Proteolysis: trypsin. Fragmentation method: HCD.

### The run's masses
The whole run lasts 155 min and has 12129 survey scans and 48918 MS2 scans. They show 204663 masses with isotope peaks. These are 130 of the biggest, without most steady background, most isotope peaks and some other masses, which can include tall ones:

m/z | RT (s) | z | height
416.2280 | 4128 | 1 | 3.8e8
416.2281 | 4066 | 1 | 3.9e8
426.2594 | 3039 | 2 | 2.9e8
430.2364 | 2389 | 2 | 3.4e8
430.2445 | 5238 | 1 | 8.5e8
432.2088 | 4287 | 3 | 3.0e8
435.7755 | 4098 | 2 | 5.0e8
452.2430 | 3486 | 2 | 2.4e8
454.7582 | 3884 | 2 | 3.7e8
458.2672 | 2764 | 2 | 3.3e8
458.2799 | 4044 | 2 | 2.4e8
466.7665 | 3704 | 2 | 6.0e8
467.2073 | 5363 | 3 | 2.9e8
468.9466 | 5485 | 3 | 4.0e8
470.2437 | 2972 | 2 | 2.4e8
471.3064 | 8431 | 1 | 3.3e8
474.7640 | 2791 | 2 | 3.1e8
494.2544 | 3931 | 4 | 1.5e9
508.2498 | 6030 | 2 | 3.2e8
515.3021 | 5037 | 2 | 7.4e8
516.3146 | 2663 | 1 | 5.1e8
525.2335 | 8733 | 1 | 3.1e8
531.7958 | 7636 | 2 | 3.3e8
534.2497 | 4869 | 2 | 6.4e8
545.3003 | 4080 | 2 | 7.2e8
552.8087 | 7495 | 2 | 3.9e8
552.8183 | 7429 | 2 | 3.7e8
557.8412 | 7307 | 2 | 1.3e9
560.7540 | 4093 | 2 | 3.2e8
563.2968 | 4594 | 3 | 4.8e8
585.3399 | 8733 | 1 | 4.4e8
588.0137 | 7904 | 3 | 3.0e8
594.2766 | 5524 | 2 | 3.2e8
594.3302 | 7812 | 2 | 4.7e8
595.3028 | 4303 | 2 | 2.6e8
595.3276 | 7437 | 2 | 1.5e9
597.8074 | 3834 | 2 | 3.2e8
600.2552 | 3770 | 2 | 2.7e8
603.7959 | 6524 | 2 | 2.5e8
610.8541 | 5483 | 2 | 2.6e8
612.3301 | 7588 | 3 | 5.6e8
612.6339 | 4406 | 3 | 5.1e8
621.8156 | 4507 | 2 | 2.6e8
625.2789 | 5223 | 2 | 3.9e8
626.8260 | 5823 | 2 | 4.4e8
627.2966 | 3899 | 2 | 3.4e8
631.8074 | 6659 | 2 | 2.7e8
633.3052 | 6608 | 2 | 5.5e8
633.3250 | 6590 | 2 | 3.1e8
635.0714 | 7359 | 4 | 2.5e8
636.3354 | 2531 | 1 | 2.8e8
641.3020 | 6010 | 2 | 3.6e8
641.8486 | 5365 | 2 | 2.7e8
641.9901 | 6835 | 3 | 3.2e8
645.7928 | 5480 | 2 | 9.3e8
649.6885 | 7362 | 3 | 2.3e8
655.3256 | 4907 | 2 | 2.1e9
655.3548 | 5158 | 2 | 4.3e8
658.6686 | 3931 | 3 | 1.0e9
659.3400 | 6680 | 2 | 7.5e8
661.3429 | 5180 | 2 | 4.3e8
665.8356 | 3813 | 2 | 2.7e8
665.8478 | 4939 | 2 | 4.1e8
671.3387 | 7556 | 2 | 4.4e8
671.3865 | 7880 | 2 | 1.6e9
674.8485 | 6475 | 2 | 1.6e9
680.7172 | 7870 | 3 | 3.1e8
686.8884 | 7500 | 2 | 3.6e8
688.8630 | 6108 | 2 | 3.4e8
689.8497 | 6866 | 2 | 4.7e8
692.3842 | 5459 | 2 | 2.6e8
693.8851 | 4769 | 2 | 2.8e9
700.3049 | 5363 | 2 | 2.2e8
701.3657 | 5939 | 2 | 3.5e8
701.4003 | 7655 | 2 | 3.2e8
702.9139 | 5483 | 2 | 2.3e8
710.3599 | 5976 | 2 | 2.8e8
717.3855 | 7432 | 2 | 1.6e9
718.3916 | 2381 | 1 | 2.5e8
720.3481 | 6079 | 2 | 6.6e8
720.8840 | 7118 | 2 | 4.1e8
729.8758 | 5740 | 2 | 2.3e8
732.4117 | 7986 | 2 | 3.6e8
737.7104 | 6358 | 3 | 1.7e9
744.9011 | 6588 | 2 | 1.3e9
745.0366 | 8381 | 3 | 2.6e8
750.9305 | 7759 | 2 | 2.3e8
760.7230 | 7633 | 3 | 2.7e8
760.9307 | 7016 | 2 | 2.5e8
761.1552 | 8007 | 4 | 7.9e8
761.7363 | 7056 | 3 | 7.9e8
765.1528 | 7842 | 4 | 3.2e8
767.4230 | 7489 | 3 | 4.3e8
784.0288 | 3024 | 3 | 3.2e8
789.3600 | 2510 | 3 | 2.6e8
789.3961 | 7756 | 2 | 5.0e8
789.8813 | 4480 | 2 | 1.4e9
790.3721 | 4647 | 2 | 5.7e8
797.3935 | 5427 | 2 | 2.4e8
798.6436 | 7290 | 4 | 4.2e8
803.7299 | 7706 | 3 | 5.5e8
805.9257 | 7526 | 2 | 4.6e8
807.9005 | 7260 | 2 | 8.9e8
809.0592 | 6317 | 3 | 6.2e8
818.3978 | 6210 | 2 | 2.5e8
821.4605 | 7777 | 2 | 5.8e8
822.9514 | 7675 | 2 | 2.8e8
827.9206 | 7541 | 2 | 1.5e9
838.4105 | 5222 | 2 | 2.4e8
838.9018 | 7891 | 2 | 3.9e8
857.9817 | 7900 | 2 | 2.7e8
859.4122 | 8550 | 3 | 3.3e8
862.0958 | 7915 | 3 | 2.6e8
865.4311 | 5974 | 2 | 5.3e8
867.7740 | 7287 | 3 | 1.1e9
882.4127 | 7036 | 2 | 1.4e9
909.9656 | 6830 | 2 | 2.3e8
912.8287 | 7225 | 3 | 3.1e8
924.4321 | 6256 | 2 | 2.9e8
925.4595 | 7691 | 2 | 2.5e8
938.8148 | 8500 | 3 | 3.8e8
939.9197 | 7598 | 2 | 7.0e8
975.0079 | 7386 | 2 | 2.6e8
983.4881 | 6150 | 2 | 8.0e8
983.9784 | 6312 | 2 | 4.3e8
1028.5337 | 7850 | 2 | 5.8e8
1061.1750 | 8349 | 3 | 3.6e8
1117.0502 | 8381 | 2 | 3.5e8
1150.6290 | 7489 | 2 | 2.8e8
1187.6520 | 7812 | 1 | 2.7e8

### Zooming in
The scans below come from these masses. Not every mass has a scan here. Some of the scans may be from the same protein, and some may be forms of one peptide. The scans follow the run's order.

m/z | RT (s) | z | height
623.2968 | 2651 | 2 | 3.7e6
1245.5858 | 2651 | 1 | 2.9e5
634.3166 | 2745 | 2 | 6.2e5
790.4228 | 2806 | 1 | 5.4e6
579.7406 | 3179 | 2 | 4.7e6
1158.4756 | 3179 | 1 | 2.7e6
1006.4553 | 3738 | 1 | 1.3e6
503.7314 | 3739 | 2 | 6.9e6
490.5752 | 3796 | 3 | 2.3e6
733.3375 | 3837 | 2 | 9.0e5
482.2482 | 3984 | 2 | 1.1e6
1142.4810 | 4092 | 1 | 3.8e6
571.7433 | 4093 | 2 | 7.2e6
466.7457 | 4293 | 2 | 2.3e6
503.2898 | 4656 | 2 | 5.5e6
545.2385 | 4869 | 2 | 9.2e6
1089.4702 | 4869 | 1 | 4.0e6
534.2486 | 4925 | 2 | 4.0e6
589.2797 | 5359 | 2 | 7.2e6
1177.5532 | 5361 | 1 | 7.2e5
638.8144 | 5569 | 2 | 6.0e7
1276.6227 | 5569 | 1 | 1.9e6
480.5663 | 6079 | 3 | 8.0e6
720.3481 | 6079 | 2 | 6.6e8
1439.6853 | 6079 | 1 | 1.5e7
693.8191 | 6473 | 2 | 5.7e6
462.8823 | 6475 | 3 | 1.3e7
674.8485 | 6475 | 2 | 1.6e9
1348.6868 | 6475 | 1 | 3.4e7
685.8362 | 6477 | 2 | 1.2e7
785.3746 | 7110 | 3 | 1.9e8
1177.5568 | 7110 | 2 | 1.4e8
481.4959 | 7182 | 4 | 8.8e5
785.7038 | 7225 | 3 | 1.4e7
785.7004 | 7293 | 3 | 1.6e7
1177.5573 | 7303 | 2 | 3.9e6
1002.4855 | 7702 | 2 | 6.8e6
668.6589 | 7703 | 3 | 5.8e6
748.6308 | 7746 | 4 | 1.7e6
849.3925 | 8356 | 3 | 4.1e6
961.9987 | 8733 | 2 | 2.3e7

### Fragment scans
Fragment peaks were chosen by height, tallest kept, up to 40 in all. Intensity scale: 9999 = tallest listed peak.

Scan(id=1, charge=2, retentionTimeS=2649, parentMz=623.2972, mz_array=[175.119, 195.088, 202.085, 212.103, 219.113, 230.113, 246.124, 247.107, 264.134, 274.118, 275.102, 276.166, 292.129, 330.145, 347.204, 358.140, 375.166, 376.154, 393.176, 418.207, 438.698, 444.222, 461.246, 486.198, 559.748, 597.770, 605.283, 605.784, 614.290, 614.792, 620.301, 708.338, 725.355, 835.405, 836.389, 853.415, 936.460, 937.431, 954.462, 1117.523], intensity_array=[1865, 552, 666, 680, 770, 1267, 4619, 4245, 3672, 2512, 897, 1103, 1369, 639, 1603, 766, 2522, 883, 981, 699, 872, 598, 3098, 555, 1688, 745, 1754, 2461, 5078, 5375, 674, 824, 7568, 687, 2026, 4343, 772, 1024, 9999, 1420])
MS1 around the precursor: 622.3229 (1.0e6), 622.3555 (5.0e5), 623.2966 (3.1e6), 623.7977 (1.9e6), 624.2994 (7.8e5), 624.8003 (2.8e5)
Call: QYTQTYNATR [99%]
Source protein: Outer membrane porin C (ompC, P06996, Escherichia coli)
Assigned peaks: y1 = 175.119 | int(TQ-H2O) = 212.103 | int(TQ) = 230.113 | a2 = 264.134 | b2-H2O = 274.118 | b2-NH3 = 275.102 | y2 = 276.166 | b2 = 292.129 | y3 = 347.204 | b3-H2O = 375.166 | b3 = 393.176 | y7-H2O²⁺ = 418.207 | y4-NH3 = 444.222 | y4 = 461.246 | precursor-H2O²⁺ = 614.290 | precursor-H2O²⁺ M+1 = 614.792 | y6 = 725.355 | y7-H2O = 835.405 | y7-NH3 = 836.389 | y7 = 853.415 | y8-H2O = 936.460 | y8-NH3 = 937.431 | y8 = 954.462 | y9 = 1117.523

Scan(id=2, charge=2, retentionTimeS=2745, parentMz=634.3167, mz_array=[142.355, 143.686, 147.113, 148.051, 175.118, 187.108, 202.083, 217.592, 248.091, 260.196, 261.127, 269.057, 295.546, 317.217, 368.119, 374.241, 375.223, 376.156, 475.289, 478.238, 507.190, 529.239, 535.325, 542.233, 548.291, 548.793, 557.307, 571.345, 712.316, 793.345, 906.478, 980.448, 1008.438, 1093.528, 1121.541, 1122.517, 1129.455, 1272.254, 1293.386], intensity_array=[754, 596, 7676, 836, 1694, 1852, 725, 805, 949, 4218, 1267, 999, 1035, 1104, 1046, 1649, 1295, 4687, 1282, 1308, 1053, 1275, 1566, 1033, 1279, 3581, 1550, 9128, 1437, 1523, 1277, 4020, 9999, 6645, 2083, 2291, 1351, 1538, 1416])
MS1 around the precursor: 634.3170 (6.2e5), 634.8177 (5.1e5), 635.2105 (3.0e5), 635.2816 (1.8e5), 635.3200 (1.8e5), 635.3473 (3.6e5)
Call: GDRAETYTGGLK [99%]
Source protein: Outer membrane porin C (ompC, P06996, Escherichia coli)
Assigned peaks: y1 = 147.113 | y2 = 260.196 | y3 = 317.217 | y4 = 374.241 | y5 = 475.289 | b5 = 529.239 | y10²⁺ = 548.291 | b7 = 793.345 | a10 = 980.448 | b10 = 1008.438 | a11 = 1093.528 | b11 = 1121.541

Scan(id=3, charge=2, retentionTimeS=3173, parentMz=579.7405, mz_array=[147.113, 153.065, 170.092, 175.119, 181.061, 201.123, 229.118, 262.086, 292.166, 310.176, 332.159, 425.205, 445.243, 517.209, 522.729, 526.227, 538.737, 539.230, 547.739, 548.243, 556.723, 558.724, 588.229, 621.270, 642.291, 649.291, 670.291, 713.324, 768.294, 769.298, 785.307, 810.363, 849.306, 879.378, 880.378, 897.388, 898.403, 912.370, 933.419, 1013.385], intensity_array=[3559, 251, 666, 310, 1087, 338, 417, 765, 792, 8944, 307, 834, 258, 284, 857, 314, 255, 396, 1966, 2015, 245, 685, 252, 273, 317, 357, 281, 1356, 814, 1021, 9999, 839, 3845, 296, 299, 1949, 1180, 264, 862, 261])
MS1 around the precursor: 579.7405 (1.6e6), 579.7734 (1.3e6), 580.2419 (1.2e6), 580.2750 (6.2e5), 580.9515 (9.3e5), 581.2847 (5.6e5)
Call: NM(+15.99)STYVDYK with a sodium ion in place of a proton (+21.982 Da); the site is not settled [90%]
Source protein: Outer membrane porin C (ompC, P06996, Escherichia coli) (or a close relative)
Assigned peaks: y1 = 147.113 | b2 = 262.086 | y2-H2O = 292.166 | y2 = 310.176 | precursor-CH4SO²⁺ = 547.739 | precursor-CH4SO²⁺ M+1 = 548.243 | b7-CH4SO = 785.307 | y6 = 810.363 | b7 = 849.306 | y7-H2O = 879.378 | y7-H2O M+1 = 880.378 | y7 = 897.388

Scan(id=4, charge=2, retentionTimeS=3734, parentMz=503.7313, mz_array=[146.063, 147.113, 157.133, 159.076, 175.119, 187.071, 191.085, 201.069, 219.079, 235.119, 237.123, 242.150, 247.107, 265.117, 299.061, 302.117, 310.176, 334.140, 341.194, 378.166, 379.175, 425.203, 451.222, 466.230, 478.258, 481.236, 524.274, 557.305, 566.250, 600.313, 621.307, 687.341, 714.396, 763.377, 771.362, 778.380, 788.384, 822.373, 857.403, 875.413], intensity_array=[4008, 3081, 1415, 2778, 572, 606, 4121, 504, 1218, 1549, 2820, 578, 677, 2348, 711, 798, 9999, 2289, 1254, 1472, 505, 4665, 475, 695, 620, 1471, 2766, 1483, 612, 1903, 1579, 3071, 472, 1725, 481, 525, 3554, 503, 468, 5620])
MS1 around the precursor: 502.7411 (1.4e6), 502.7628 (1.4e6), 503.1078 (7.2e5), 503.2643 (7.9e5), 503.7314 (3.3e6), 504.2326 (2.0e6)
Call: MSTYVDYK [99%]
Source protein: Outer membrane porin C (ompC, P06996, Escherichia coli) (or a close relative)
Assigned peaks: y1 = 147.113 | a2 = 191.085 | b2-H2O = 201.069 | b2 = 219.079 | int(TY-CO) = 237.123 | int(TY-H2O) = 247.107 | int(TY) = 265.117 | b3-H2O = 302.117 | y2 = 310.176 | int(YVD) = 378.166 | y3 = 425.203 | int(STYV) = 451.222 | y4 = 524.274 | y5 = 687.341 | y6-NH3 = 771.362 | y6 = 788.384 | y7-H2O = 857.403 | y7 = 875.413

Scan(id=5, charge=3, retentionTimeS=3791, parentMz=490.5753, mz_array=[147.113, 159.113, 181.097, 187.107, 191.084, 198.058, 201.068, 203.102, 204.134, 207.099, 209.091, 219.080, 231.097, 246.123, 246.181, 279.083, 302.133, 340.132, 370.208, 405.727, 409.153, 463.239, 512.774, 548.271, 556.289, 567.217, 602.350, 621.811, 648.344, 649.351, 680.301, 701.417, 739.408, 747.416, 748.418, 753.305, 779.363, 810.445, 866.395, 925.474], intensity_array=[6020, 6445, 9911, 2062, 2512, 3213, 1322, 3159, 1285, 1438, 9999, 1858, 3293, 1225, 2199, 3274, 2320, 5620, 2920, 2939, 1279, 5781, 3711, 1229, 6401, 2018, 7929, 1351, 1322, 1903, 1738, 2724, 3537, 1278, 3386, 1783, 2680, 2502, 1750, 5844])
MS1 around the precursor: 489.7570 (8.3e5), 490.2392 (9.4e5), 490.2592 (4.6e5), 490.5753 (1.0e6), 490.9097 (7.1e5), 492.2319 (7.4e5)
Call: no peptide assigned

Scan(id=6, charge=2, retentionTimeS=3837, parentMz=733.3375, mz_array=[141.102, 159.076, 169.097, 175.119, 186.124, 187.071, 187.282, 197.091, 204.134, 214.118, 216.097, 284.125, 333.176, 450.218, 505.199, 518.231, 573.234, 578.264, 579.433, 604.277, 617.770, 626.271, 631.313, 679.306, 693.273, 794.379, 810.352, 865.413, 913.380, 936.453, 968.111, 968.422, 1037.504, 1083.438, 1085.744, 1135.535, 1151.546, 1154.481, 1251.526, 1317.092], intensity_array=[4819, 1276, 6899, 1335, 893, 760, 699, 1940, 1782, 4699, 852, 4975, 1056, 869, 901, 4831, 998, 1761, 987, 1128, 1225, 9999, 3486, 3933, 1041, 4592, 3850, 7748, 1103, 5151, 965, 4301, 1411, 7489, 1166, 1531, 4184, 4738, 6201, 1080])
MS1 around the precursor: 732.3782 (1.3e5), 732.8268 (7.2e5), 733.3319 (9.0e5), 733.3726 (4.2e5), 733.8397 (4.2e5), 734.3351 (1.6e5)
Call: DAQNTAAYIGNGDR [99%]
Source protein: Outer membrane porin C (ompC, P06996, Escherichia coli)
Assigned peaks: a2 = 159.076 | y1 = 175.119 | b2 = 187.071 | y5 = 518.231 | y6 = 631.313 | y7 = 794.379 | y8 = 865.413 | y9 = 936.453 | y10 = 1037.504 | y11 = 1151.546

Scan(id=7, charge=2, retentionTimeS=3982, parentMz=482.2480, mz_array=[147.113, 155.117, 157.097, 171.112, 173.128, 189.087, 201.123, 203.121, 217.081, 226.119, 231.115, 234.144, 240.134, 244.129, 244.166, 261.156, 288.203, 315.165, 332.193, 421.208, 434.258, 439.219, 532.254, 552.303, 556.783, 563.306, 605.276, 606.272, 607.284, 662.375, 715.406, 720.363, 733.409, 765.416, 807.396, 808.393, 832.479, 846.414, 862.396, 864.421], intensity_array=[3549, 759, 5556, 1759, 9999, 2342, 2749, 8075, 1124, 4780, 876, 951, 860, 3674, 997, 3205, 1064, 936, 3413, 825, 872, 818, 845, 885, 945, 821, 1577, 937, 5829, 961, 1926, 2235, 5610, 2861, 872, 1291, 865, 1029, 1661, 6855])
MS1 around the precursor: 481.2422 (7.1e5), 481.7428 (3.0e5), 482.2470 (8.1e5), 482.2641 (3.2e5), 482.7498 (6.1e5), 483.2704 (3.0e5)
Call: VGSLGW(+31.99)ANK [90%]
Source protein: Outer membrane porin C (ompC, P06996, Escherichia coli)
Assigned peaks: y1 = 147.113 | b2 = 157.097 | int(LG) = 171.112 | int(SL-CO) = 173.128 | int(SL) = 201.123 | b3-H2O = 226.119 | b3 = 244.129 | y2 = 261.156 | y3-NH3 = 315.165 | y3 = 332.193 | y4-H2O = 532.254 | y5 = 607.284 | y6 = 720.363 | y7 = 807.396 | y8-H2O = 846.414 | y8 = 864.421

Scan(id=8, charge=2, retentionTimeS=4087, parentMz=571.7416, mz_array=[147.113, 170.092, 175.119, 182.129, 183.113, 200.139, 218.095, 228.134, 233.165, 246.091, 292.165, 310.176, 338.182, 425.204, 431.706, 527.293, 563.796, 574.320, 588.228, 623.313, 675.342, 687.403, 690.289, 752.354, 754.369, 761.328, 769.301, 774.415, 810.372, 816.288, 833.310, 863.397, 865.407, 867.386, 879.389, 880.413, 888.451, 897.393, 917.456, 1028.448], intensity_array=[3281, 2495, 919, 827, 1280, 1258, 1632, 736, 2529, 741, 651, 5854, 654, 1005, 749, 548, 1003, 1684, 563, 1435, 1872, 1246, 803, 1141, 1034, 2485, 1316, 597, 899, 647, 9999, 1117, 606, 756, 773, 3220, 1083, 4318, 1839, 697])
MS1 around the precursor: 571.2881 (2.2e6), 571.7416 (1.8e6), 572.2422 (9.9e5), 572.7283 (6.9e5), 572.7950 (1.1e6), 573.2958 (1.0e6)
Relative to scan 3, the neutral mass is about 16.00 Da lighter. The peaks in common include that scan's y1, y2, y6 and y7. Shifted by that mass: that scan's b2 to 246.091, b7 to 833.310.
Call: NMSTYVDYK with a sodium ion in place of a proton (+21.982 Da) (unlocalised) [90%]
Source protein: Outer membrane porin C (ompC, P06996, Escherichia coli) (or a close relative)
Assigned peaks: y1 = 147.113 | a2 = 218.095 | b2 = 246.091 | y2-H2O = 292.165 | y2 = 310.176 | y6 = 810.372 | b7-NH3 = 816.288 | b7 = 833.310 | y7-H2O = 879.389 | y7 = 897.393

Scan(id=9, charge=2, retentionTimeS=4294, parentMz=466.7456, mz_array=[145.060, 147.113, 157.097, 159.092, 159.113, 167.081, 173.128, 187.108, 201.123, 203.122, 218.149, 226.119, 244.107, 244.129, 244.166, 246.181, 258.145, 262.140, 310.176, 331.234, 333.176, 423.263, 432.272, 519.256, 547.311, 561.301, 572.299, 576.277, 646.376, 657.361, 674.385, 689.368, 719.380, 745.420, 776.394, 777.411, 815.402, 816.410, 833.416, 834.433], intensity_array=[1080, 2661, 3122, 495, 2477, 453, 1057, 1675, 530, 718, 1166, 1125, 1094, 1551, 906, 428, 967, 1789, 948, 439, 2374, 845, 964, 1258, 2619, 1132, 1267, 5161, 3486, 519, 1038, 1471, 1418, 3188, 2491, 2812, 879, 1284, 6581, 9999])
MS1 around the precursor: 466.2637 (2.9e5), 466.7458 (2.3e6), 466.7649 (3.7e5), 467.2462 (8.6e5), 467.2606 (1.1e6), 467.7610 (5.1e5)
Relative to scan 7, the neutral mass is about 31.00 Da lighter. Recurring here: scan 7's b2, b3 and y1. Shifted by that mass: that scan's y5 to 576.277, y6 to 689.368, y7 to 776.394, y8 to 833.416.
Call: VGSLGWAN(+0.98)K [99%]
Source protein: Outer membrane porin C (ompC, P06996, Escherichia coli)
Assigned peaks: int(GS) = 145.060 | y1 = 147.113 | b2 = 157.097 | imm W = 159.092 | int(SL-CO) = 173.128 | int(SL) = 201.123 | b3-H2O = 226.119 | int(GW) = 244.107 | b3 = 244.129 | int(GSL) = 258.145 | y2 = 262.140 | y3 = 333.176 | y4 = 519.256 | y5 = 576.277 | y6 = 689.368 | y7 = 776.394 | y8-H2O = 815.402 | y8 = 833.416

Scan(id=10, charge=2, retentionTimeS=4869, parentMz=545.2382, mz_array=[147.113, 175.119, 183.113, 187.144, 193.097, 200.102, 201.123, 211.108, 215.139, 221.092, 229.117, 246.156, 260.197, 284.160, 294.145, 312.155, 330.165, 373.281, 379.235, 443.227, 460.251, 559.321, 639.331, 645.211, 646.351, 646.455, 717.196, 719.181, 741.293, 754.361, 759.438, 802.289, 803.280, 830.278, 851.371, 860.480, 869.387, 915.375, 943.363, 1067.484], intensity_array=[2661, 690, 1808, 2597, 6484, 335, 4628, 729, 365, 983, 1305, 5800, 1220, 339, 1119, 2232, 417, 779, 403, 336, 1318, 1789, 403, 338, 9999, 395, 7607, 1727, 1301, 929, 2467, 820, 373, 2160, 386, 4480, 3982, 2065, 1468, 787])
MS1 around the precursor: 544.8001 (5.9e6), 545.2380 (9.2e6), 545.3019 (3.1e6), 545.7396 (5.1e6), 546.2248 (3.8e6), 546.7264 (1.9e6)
Call: GYDDEDILK with a sodium ion in place of a proton (+21.982 Da) (unlocalised) [90%]
Source protein: Outer membrane porin C (ompC, P06996, Escherichia coli)
Assigned peaks: y1 = 147.113 | a2 = 193.097 | b2 = 221.092 | y2 = 260.197 | y3 = 373.281 | y5 = 639.331 | b6 = 717.196 | y6 = 754.361 | a7 = 802.289 | b7 = 830.278 | y7-H2O = 851.371 | y7 = 869.387 | a8 = 915.375 | b8 = 943.363

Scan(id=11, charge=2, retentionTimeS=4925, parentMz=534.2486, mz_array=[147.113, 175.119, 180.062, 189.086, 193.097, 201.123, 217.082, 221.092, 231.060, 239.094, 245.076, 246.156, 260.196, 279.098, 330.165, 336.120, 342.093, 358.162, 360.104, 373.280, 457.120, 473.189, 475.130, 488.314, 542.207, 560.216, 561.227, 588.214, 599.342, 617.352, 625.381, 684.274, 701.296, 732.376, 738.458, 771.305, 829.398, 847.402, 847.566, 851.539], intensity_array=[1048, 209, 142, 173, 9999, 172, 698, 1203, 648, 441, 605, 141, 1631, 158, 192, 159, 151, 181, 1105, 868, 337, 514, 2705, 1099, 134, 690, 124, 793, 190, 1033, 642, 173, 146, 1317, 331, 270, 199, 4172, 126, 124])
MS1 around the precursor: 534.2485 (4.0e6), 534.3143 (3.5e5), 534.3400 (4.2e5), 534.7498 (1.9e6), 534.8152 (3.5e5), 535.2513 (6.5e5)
Against scan 10, the neutral mass is about 21.98 Da lighter. The peaks in common include scan 10's b2, y1, y2 and y3. Moved by the same mass: that scan's y5 to 617.352, y6 to 732.376, y7 to 847.402.
Call: GYDDEDILK [99%]
Source protein: Outer membrane porin C (ompC, P06996, Escherichia coli)
Assigned peaks: y1 = 147.113 | a2 = 193.097 | int(DE-CO) = 217.082 | b2 = 221.092 | int(DD) = 231.060 | int(DE) = 245.076 | y2 = 260.196 | int(YD) = 279.098 | b3 = 336.120 | int(DDE-H2O) = 342.093 | int(EDI) = 358.162 | int(DDE) = 360.104 | y3 = 373.280 | int(DEDI) = 473.189 | int(DDED) = 475.130 | y5-H2O = 599.342 | y5 = 617.352 | y6 = 732.376 | y7-H2O = 829.398 | y7 = 847.402

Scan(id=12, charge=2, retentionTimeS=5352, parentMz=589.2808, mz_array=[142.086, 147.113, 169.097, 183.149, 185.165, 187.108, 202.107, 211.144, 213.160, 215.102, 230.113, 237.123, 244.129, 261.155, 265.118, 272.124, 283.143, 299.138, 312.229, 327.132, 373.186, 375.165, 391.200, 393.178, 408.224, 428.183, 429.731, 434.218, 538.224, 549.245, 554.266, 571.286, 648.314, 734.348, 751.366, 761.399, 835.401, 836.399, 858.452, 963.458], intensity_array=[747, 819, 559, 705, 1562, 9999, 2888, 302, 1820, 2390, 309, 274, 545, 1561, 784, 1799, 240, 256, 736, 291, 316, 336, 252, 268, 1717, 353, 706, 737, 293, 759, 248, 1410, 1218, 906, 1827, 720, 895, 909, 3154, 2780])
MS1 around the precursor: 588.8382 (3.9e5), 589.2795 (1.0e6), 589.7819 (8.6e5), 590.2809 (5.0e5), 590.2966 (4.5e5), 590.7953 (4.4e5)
Call: DVGATYYFNK [99%]
Source protein: Outer membrane porin C (ompC, P06996, Escherichia coli) (or a close relative)
Assigned peaks: y1 = 147.113 | a2 = 187.108 | b2 = 215.102 | int(GAT) = 230.113 | int(TY-CO) = 237.123 | a3 = 244.129 | y2 = 261.155 | int(TY) = 265.118 | b3 = 272.124 | int(YY-CO) = 299.138 | int(YY) = 327.132 | y3-NH3 = 391.200 | int(GATY) = 393.178 | y3 = 408.224 | int(TYY) = 428.183 | y4-NH3 = 554.266 | y4 = 571.286 | y5 = 734.348 | y6 = 835.401 | y6 M+1 = 836.399 | y8 = 963.458

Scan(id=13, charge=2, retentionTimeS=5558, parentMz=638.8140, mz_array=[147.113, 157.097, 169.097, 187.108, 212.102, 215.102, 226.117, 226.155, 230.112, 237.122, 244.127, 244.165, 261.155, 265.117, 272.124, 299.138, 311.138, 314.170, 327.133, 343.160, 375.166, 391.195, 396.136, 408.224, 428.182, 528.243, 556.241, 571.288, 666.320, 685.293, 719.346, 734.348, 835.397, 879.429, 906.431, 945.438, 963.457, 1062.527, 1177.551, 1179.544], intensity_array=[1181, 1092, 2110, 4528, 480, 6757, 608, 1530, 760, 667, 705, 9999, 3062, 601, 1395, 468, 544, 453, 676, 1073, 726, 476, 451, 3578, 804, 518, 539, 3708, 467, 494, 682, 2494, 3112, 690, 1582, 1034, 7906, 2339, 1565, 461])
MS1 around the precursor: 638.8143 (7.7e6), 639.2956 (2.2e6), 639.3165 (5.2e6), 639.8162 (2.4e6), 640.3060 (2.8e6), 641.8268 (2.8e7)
Relative to scan 12, this peptide measures about 99.07 Da heavier. Recurring here: scan 12's y1, y2, y3, y4, y5, y6 and y8. Moved by the same mass: scan 12's b2 to 314.170 (b3 here).
Call: VDVGATYYFNK [99%]
Source protein: Outer membrane porin C (ompC, P06996, Escherichia coli) (or a close relative)
Assigned peaks: y1 = 147.113 | int(VG) = 157.097 | a2 = 187.108 | int(GAT-H2O) = 212.102 | b2 = 215.102 | int(GAT) = 230.112 | int(TY-CO) = 237.122 | y2-NH3 = 244.127 | y2 = 261.155 | int(TY) = 265.117 | int(DVG) = 272.124 | int(YY-CO) = 299.138 | int(YF) = 311.138 | b3 = 314.170 | int(YY) = 327.133 | int(DVGA) = 343.160 | y3-NH3 = 391.195 | y3 = 408.224 | int(TYY) = 428.182 | y4 = 571.288 | y5 = 734.348 | y6 = 835.397 | y7 = 906.431 | y8-H2O = 945.438 | y8 = 963.457 | y9 = 1062.527 | y10 = 1177.551

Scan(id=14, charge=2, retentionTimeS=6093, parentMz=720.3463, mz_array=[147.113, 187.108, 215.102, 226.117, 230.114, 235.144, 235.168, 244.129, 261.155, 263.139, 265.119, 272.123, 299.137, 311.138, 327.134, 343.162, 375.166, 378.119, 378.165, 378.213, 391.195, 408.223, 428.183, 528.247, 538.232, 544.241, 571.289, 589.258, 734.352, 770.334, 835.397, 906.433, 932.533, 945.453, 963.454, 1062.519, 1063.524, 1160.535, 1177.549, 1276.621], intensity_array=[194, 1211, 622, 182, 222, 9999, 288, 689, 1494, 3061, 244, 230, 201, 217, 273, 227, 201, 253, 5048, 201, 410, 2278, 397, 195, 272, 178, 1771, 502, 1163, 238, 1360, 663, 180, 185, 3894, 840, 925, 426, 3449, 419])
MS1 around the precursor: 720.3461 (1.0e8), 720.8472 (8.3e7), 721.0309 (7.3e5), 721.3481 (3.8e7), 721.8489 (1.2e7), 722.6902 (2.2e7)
Against scan 13, the neutral mass is about 163.06 Da heavier. The peaks in common include that scan's y3, y4, y5, y6, y7, y8, y9 and y10. Shifted by that mass: scan 13's b2 to 378.165 (b3 here).
Call: YVDVGATYYFNK [99%]
Source protein: Outer membrane porin C (ompC, P06996, Escherichia coli) (or a close relative)
Assigned peaks: y1 = 147.113 | int(VD-CO) = 187.108 | int(VD) = 215.102 | int(GAT) = 230.114 | a2 = 235.144 | y2-NH3 = 244.129 | y2 = 261.155 | b2 = 263.139 | int(TY) = 265.119 | int(DVG) = 272.123 | int(YY-CO) = 299.137 | int(YF) = 311.138 | int(YY) = 327.134 | int(DVGA) = 343.162 | b3 = 378.165 | y3-NH3 = 391.195 | y3 = 408.223 | int(TYY) = 428.183 | y4 = 571.289 | y5 = 734.352 | y6 = 835.397 | y7 = 906.433 | y8-H2O = 945.453 | y8 = 963.454 | y9 = 1062.519 | y9 M+1 = 1063.524 | y10-NH3 = 1160.535 | y10 = 1177.549 | y11 = 1276.621

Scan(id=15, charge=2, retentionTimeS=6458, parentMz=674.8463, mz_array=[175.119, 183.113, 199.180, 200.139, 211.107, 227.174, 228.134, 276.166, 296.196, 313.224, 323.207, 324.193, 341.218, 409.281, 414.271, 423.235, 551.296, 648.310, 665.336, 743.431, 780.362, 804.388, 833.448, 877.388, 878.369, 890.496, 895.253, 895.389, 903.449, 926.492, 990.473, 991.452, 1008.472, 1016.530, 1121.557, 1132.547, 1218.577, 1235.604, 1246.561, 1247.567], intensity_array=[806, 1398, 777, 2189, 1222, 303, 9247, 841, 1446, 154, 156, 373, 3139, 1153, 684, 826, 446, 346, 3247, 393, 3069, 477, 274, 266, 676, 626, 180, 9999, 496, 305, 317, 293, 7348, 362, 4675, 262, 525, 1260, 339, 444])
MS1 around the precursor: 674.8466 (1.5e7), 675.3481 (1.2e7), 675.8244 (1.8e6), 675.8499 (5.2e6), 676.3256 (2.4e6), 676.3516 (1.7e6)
Call: INLLDDNQFTR [99%]
Source protein: Outer membrane porin C (ompC, P06996, Escherichia coli)
Assigned peaks: y1 = 175.119 | int(LL-CO) = 199.180 | a2 = 200.139 | b2-NH3 = 211.107 | int(LL) = 227.174 | b2 = 228.134 | y2 = 276.166 | a3 = 313.224 | b3-H2O = 323.207 | b3-NH3 = 324.193 | b3 = 341.218 | y3 = 423.235 | y4 = 551.296 | y5-NH3 = 648.310 | y5 = 665.336 | y6 = 780.362 | y7-NH3 = 878.369 | y7 = 895.389 | y8-NH3 = 991.452 | y8 = 1008.472 | y9 = 1121.557 | y10-NH3 = 1218.577 | y10 = 1235.604

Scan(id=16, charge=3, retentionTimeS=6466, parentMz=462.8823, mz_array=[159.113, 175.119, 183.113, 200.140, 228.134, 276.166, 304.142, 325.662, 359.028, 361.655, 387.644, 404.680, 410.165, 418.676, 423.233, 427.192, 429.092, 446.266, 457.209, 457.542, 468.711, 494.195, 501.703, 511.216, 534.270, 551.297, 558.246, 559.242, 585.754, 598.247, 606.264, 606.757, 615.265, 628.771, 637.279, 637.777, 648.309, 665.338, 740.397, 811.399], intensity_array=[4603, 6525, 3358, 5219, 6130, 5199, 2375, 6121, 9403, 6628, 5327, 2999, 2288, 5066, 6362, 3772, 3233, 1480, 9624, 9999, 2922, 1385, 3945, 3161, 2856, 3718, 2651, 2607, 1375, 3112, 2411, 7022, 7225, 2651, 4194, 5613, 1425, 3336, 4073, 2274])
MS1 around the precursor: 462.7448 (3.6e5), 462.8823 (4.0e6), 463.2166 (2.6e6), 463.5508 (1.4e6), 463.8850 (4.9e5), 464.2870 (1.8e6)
Compared with scan 15, this peptide measures about 37.95 Da heavier. Shared peaks include scan 15's b2, y1, y2, y3, y4 and y5.
Call: INLLDDNQFTR with a calcium ion in place of two protons (+37.947 Da) (unlocalised) [90%]
Source protein: Outer membrane porin C (ompC, P06996, Escherichia coli)
Assigned peaks: y1 = 175.119 | a2 = 200.140 | b2 = 228.134 | y2 = 276.166 | y3 = 423.233 | precursor-NH3³⁺ = 457.209 | precursor-NH3³⁺ M+1 = 457.542 | y4-NH3 = 534.270 | y4 = 551.297 | y10-NH3²⁺ = 628.771 | y10²⁺ = 637.279 | y10²⁺ M+1 = 637.777 | y5-NH3 = 648.309 | y5 = 665.338

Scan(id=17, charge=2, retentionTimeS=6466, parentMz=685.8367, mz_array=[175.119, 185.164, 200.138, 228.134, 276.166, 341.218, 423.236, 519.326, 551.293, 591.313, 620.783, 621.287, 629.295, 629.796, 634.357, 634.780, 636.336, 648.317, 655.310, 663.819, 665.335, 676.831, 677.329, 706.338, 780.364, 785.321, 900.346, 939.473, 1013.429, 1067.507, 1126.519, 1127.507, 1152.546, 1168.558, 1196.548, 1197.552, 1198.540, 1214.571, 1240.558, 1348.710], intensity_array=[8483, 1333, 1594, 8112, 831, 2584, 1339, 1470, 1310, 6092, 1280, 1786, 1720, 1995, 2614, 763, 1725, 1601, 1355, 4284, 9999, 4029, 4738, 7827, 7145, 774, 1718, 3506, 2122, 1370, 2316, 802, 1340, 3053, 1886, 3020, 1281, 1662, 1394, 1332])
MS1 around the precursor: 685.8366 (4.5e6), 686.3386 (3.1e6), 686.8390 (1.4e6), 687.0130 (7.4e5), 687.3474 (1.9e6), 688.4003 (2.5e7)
Against scan 15, this peptide measures about 21.98 Da heavier. Shared peaks include scan 15's b2, b3, y1, y2, y3, y4, y5 and y6.
Call: INLLDDNQFTR and a sodium ion in place of a proton (+21.982 Da), position not fixed by the fragments [90%]
Source protein: Outer membrane porin C (ompC, P06996, Escherichia coli)
Assigned peaks: y1 = 175.119 | a2 = 200.138 | b2 = 228.134 | y2 = 276.166 | b3 = 341.218 | y3 = 423.236 | y4 = 551.293 | b5 = 591.313 | y10-NH3²⁺ = 620.783 | y10-NH3²⁺ M+1 = 621.287 | y10²⁺ = 629.295 | y10²⁺ M+1 = 629.796 | y5 = 665.335 | precursor-H2O²⁺ = 676.831 | precursor-NH3²⁺ = 677.329 | b6 = 706.338 | y6 = 780.364 | y7-NH3 = 900.346 | y8-NH3 = 1013.429 | y9-NH3 = 1126.519 | a10 = 1168.558 | b10 = 1196.548 | y10-NH3 = 1240.558

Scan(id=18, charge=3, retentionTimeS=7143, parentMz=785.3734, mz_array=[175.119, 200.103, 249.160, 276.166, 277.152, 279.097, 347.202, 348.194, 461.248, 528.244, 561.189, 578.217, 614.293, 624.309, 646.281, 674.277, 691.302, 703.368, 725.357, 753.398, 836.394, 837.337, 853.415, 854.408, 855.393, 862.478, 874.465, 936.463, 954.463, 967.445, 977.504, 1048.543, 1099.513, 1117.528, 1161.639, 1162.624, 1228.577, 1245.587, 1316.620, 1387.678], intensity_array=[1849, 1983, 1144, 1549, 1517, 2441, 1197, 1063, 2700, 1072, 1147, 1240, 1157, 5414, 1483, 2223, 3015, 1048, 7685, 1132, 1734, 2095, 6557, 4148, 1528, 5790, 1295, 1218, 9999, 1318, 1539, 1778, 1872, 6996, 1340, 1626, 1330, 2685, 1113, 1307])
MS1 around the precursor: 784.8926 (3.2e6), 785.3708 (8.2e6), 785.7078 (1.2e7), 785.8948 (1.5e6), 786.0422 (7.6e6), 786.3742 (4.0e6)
Compared with scan 1, the neutral mass is about 1108.52 Da heavier. Shared peaks include that scan's y1, y2, y3, y4, y6, y7, y8 and y9.
Call: YDANNIYLAAQYTQTYNATR [99%]
Source protein: Outer membrane porin C (ompC, P06996, Escherichia coli)
Assigned peaks: y1 = 175.119 | int(AQ) = 200.103 | int(IY-CO) = 249.160 | y2 = 276.166 | int(IY) = 277.152 | b2 = 279.097 | y3 = 347.202 | int(YLA) = 348.194 | y4 = 461.248 | b5-NH3 = 561.189 | b5 = 578.217 | y10-H2O²⁺ = 614.293 | y5 = 624.309 | b6-NH3 = 674.277 | b6 = 691.302 | y6 = 725.357 | y7-NH3 = 836.394 | b7-NH3 = 837.337 | y7 = 853.415 | y8-H2O = 936.463 | y8 = 954.463 | b8 = 967.445 | y9-H2O = 1099.513 | y9 = 1117.528 | y10 = 1245.587 | y11 = 1316.620

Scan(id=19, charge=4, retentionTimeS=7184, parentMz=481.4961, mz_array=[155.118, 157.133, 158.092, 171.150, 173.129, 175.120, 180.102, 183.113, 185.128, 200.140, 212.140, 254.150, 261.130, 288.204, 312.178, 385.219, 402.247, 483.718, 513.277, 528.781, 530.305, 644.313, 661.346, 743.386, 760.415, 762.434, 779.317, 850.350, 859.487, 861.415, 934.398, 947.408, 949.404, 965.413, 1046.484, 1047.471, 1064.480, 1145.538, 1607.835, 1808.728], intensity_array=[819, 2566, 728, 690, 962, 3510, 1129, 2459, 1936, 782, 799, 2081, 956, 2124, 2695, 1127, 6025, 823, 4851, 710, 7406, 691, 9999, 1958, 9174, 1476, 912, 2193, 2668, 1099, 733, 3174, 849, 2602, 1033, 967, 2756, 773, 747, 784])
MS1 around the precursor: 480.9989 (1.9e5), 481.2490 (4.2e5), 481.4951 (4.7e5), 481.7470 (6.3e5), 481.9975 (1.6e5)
Call: no reliable match

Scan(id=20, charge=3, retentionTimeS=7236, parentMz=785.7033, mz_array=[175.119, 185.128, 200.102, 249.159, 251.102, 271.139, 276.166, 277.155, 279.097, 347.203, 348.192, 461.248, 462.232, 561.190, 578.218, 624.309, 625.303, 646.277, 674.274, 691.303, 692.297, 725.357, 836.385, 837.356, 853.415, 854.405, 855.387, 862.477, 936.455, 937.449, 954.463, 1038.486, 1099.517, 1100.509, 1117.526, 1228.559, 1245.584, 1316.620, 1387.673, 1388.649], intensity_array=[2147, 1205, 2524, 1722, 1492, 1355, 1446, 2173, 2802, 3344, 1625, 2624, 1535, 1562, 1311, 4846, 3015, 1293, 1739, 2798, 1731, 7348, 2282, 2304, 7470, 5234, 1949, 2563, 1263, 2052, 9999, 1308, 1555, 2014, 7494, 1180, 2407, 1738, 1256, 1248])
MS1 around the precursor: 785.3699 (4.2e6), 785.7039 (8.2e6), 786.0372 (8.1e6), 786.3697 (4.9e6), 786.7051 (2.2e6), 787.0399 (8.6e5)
Call: YDANNIYLAAQYTQTYNATR as its M+1 isotope [90%]
Source protein: Outer membrane porin C (ompC, P06996, Escherichia coli)
Assigned peaks: y1 = 175.119 | int(LA) = 185.128 | int(AQ) = 200.102 | int(IY-CO) = 249.159 | a2 = 251.102 | int(AAQ) = 271.139 | y2 = 276.166 | int(IY) = 277.155 | b2 = 279.097 | y3 = 347.203 | int(YLA) = 348.192 | y4 = 461.248 | b5-NH3 = 561.190 | b5 = 578.218 | y5 = 624.309 | b6-NH3 = 674.274 | b6 = 691.303 | y6 = 725.357 | y7-NH3 = 836.385 | y7 = 853.415 | y8-H2O = 936.455 | y8 = 954.463 | b9 = 1038.486 | y9-H2O = 1099.517 | y9 = 1117.526 | y10-NH3 = 1228.559 | y10 = 1245.584 | y11 = 1316.620

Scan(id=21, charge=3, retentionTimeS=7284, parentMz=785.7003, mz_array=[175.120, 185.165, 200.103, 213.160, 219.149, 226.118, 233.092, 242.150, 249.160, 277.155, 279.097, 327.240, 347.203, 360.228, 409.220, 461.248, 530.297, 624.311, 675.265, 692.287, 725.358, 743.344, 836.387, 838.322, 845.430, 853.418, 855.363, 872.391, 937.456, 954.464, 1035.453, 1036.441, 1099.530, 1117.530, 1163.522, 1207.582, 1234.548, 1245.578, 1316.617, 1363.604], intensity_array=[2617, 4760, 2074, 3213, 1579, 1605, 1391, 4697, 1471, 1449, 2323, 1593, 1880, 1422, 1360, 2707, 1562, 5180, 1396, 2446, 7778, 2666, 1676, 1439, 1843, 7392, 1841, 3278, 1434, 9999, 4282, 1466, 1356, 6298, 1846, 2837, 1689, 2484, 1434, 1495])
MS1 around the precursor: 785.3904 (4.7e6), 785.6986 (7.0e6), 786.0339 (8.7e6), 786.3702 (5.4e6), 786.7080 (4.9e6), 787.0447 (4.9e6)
Against scan 18, this peptide measures about 0.98 Da heavier. Recurring here: scan 18's y4, y5, y6, y7, y8, y9, y10 and y11. Moved by the same mass: scan 18's b6 to 692.287.
Call: YDAN(+0.98)NIYLAAQYTQTYNATR [75%]; YDANN(+0.98)IYLAAQYTQTYNATR [20%]
The fragments leave the site open.
Source protein: Outer membrane porin C (ompC, P06996, Escherichia coli)
Assigned peaks, taking the likeliest candidate: y1 = 175.120 | int(AQ) = 200.103 | int(IY-CO) = 249.160 | int(IY) = 277.155 | b2 = 279.097 | y3 = 347.203 | y4 = 461.248 | y5 = 624.311 | b6-NH3 = 675.265 | b6 = 692.287 | y6 = 725.358 | y7-NH3 = 836.387 | b7-NH3 = 838.322 | y7 = 853.418 | b7 = 855.363 | y16-NH3²⁺ = 937.456 | y8 = 954.464 | y9-H2O = 1099.530 | y9 = 1117.530 | y10 = 1245.578 | y11 = 1316.617

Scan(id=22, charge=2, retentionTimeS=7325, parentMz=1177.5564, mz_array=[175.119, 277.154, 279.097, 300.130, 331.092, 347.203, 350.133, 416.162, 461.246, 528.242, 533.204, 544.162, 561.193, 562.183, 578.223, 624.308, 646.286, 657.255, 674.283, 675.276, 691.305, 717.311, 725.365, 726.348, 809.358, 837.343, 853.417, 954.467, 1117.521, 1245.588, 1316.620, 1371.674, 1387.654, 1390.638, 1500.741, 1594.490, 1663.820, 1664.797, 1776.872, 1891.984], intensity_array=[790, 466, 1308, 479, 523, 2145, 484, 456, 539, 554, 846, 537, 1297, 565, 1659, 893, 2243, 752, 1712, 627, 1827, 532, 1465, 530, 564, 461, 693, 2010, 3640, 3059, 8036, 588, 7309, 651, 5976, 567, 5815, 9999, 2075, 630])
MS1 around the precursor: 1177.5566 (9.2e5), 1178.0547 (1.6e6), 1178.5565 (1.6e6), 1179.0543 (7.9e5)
The same neutral mass as scan 18, at another charge, but 3 min later. Recurring here: scan 18's y4, y5, y6, y7, y8, y9, y10 and y11.
Call: YDANNIYLAAQYTQTYNATR [99%]
Source protein: Outer membrane porin C (ompC, P06996, Escherichia coli)
Assigned peaks: y1 = 175.119 | int(IY) = 277.154 | b2 = 279.097 | int(ANN) = 300.130 | y3 = 347.203 | b3 = 350.133 | y4 = 461.246 | b5-NH3 = 561.193 | b5 = 578.223 | y5 = 624.308 | b6-NH3 = 674.283 | b6 = 691.305 | y6 = 725.365 | b7-NH3 = 837.343 | y7 = 853.417 | y8 = 954.467 | y9 = 1117.521 | y10 = 1245.588 | y11 = 1316.620 | y12 = 1387.654 | y13 = 1500.741 | y14 = 1663.820 | y15 = 1776.872

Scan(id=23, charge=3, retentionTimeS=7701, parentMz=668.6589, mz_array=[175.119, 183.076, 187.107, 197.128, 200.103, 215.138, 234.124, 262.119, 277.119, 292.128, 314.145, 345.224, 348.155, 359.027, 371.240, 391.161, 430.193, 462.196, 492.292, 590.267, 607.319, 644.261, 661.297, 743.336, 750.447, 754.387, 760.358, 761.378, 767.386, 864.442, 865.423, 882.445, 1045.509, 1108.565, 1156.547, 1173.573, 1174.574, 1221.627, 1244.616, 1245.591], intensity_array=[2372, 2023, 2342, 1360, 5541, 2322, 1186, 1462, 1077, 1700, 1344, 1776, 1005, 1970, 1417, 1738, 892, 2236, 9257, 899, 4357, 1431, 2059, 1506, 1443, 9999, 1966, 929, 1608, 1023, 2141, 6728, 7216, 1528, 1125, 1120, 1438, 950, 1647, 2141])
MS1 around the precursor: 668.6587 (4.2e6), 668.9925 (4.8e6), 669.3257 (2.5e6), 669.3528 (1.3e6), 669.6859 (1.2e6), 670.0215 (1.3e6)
Call: AQNFEAVAQYQFDFGLR [99%]
Source protein: Outer membrane porin C (ompC, P06996, Escherichia coli) (or a close relative)
Assigned peaks: y1 = 175.119 | b2-NH3 = 183.076 | b2 = 200.103 | int(NF-CO) = 234.124 | int(NF) = 262.119 | int(FE) = 277.119 | int(QY) = 292.128 | b3 = 314.145 | y3 = 345.224 | int(FEA) = 348.155 | int(NFE) = 391.161 | int(NFEA) = 462.196 | y4 = 492.292 | y5 = 607.319 | b6-NH3 = 644.261 | b6 = 661.297 | b7-NH3 = 743.336 | y6 = 754.387 | b7 = 760.358 | y7-H2O = 864.442 | y7-NH3 = 865.423 | y7 = 882.445 | y8 = 1045.509 | y9-NH3 = 1156.547 | y9 = 1173.573 | y9 M+1 = 1174.574 | y10 = 1244.616

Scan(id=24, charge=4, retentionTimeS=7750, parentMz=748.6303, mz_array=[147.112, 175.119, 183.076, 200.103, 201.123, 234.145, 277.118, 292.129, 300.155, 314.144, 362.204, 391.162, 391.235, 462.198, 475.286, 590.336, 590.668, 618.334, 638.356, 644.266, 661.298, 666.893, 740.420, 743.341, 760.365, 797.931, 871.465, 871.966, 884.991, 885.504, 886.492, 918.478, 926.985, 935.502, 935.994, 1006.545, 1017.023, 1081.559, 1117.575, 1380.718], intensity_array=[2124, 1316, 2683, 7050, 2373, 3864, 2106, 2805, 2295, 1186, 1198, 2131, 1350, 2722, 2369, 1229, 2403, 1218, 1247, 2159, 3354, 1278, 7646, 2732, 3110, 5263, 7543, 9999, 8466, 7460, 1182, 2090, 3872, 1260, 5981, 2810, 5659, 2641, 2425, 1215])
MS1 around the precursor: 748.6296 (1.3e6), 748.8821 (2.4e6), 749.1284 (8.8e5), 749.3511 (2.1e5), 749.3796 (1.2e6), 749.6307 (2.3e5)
Against scan 23, the neutral mass is about 987.54 Da heavier. Recurring here: that scan's b2, b3, b6 and b7.
Call: AQNFEAVAQYQFDFGLRPSLAYLQSK [99%]
Source protein: Outer membrane porin C (ompC, P06996, Escherichia coli)
Assigned peaks: y1 = 147.112 | b2-NH3 = 183.076 | b2 = 200.103 | int(SL) = 201.123 | y2 = 234.145 | int(FE) = 277.118 | int(QY) = 292.129 | int(EAV) = 300.155 | b3 = 314.144 | y3 = 362.204 | int(NFE) = 391.162 | int(NFEA) = 462.198 | y4 = 475.286 | y5 = 638.356 | b6-NH3 = 644.266 | b6 = 661.298 | y12²⁺ = 666.893 | y13²⁺ = 740.420 | b7-NH3 = 743.341 | b7 = 760.365 | y14²⁺ = 797.931 | y15²⁺ = 871.465 | y15²⁺ M+1 = 871.966 | y16-NH3²⁺ = 926.985 | y16²⁺ = 935.502 | y9 = 1006.545 | y17²⁺ = 1017.023

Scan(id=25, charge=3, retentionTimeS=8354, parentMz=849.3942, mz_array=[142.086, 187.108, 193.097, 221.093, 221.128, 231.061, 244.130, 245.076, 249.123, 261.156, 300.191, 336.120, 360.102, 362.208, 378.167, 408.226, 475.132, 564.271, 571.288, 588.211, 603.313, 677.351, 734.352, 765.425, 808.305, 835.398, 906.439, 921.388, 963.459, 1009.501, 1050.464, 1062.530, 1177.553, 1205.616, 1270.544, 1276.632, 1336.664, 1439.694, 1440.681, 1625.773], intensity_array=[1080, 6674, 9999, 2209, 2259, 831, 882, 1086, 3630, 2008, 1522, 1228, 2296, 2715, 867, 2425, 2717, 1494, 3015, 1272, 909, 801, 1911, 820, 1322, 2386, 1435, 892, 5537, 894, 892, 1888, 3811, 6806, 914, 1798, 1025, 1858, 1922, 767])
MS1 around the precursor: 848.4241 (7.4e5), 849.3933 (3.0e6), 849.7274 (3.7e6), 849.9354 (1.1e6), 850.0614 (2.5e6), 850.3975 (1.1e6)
Relative to scan 14, this peptide measures about 1106.48 Da heavier. Shared peaks include that scan's y4, y5, y6, y7, y8, y9, y10 and y11.
Call: GYDDEDILK(+58.01)YVDVGATYYFNK [75%]; something else [25%]
Source protein: Outer membrane porin C (ompC, P06996, Escherichia coli), if the peptide is right
Assigned peaks: a2 = 193.097 | b2 = 221.093 | int(DD) = 231.061 | y2-NH3 = 244.130 | int(DE) = 245.076 | y2 = 261.156 | int(LK(+58.01)) = 300.191 | b3 = 336.120 | int(DDE) = 360.102 | int(YVD) = 378.167 | y3 = 408.226 | int(DDED) = 475.132 | int(K(+58.01)YVD) = 564.271 | y4 = 571.288 | y5 = 734.352 | b7 = 808.305 | y6 = 835.398 | y7 = 906.439 | b8 = 921.388 | y8 = 963.459 | y9 = 1062.530 | y10 = 1177.553 | b10 = 1270.544 | y11 = 1276.632 | y12 = 1439.694 | y13 = 1625.773

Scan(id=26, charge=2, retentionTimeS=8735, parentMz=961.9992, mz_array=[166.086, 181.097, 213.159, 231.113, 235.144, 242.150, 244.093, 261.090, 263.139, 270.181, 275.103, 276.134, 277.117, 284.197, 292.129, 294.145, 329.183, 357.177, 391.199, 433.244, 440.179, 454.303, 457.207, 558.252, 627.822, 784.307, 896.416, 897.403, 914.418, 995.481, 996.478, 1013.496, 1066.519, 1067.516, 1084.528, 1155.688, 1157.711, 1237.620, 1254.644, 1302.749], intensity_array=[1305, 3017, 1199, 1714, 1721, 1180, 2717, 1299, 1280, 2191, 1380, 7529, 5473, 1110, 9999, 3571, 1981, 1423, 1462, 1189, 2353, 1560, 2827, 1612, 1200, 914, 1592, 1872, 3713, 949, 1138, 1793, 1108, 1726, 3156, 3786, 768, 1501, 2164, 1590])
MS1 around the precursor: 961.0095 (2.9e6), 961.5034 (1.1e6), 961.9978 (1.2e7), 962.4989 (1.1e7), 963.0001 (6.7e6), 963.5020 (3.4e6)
Call: DAGINTDNIVALGLVYQF [99%]
Source protein: Outer membrane porin C (ompC, P06996, Escherichia coli)
Assigned peaks: y1 = 166.086 | int(IV) = 213.159 | int(VY-CO) = 235.144 | int(AGI) = 242.150 | b3 = 244.093 | int(VY) = 263.139 | int(GLV) = 270.181 | y2-H2O = 276.134 | y2-NH3 = 277.117 | int(IVA) = 284.197 | int(YQ) = 292.129 | y2 = 294.145 | a4 = 329.183 | b4 = 357.177 | int(VYQ) = 391.199 | int(GLVY) = 433.244 | y3-NH3 = 440.179 | y3 = 457.207 | b8-NH3 = 784.307 | b9-H2O = 896.416 | b9-NH3 = 897.403 | b9 = 914.418 | b10-H2O = 995.481 | b10-NH3 = 996.478 | b10 = 1013.496 | b11-H2O = 1066.519 | b11-NH3 = 1067.516 | b11 = 1084.528 | b13-NH3 = 1237.620 | b13 = 1254.644

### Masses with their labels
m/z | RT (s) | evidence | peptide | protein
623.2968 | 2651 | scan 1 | QYTQTYNATR | ompC
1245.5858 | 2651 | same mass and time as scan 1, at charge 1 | QYTQTYNATR | ompC
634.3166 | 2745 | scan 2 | GDRAETYTGGLK | ompC
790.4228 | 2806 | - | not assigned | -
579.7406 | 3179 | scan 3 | NM(+15.99)STYVDYK, carrying a sodium ion in place of a proton (+21.982 Da) at an undetermined site | ompC (or a close relative)
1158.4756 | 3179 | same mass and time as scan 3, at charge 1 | NM(+15.99)STYVDYK and a sodium ion in place of a proton (+21.982 Da), position not fixed by the fragments | ompC (or a close relative)
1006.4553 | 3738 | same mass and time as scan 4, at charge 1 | MSTYVDYK | ompC (or a close relative)
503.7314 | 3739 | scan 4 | MSTYVDYK | ompC (or a close relative)
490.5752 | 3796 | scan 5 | not assigned | -
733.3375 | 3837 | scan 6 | DAQNTAAYIGNGDR | ompC
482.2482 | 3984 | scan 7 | VGSLGW(+31.99)ANK | ompC
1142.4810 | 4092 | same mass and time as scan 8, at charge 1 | NMSTYVDYK + a sodium ion in place of a proton (+21.982 Da) (site open) | ompC (or a close relative)
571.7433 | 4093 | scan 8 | NMSTYVDYK, carrying a sodium ion in place of a proton (+21.982 Da) at an undetermined site | ompC (or a close relative)
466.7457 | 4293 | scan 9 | VGSLGWAN(+0.98)K | ompC
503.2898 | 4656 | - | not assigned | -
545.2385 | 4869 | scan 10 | GYDDEDILK + a sodium ion in place of a proton (+21.982 Da) (site open) | ompC
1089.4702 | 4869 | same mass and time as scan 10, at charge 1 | GYDDEDILK plus a sodium ion in place of a proton (+21.982 Da), site not determined | ompC
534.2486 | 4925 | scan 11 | GYDDEDILK | ompC
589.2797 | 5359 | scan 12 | DVGATYYFNK | ompC (or a close relative)
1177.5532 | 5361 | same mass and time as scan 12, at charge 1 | DVGATYYFNK | ompC (or a close relative)
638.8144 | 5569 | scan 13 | VDVGATYYFNK | ompC (or a close relative)
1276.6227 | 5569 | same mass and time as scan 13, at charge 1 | VDVGATYYFNK | ompC (or a close relative)
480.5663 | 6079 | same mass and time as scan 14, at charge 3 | YVDVGATYYFNK | ompC (or a close relative)
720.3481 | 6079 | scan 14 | YVDVGATYYFNK | ompC (or a close relative)
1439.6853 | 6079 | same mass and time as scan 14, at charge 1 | YVDVGATYYFNK | ompC (or a close relative)
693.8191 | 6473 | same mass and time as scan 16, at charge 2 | INLLDDNQFTR and a calcium ion in place of two protons (+37.947 Da), position not fixed by the fragments | ompC
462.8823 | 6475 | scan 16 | INLLDDNQFTR and a calcium ion in place of two protons (+37.947 Da), position not fixed by the fragments | ompC
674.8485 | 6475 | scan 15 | INLLDDNQFTR | ompC
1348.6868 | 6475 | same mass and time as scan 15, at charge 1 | INLLDDNQFTR | ompC
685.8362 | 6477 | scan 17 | INLLDDNQFTR, carrying a sodium ion in place of a proton (+21.982 Da) at an undetermined site | ompC
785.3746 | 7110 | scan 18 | YDANNIYLAAQYTQTYNATR | ompC
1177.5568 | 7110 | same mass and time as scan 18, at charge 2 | YDANNIYLAAQYTQTYNATR | ompC
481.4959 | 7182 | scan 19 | not assigned | -
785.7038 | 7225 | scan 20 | YDANNIYLAAQYTQTYNATR as its M+1 isotope | ompC
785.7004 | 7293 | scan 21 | YDAN(+0.98)NIYLAAQYTQTYNATR (site uncertain) | ompC
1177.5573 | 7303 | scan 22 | YDANNIYLAAQYTQTYNATR | ompC
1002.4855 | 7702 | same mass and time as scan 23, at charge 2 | AQNFEAVAQYQFDFGLR | ompC (or a close relative)
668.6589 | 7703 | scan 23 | AQNFEAVAQYQFDFGLR | ompC (or a close relative)
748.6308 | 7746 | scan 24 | AQNFEAVAQYQFDFGLRPSLAYLQSK | ompC
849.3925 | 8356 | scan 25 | GYDDEDILK(+58.01)YVDVGATYYFNK (uncertain) | ompC, if the peptide is right
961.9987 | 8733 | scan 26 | DAGINTDNIVALGLVYQF | ompC

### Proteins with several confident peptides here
- Scans 1, 2, 3, 4, 6, 7, 8, 9, 10, 11, 12, 13, 14, 15, 16, 17, 18, 20, 21, 22, 23, 24 and 26: 15 peptides of Outer membrane porin C (ompC, P06996, Escherichia coli). These scans cover residues 225-302 and 309-367 of its 367 residues. 6 of the peptides could also come from a close relative. Scan 25 may belong here too.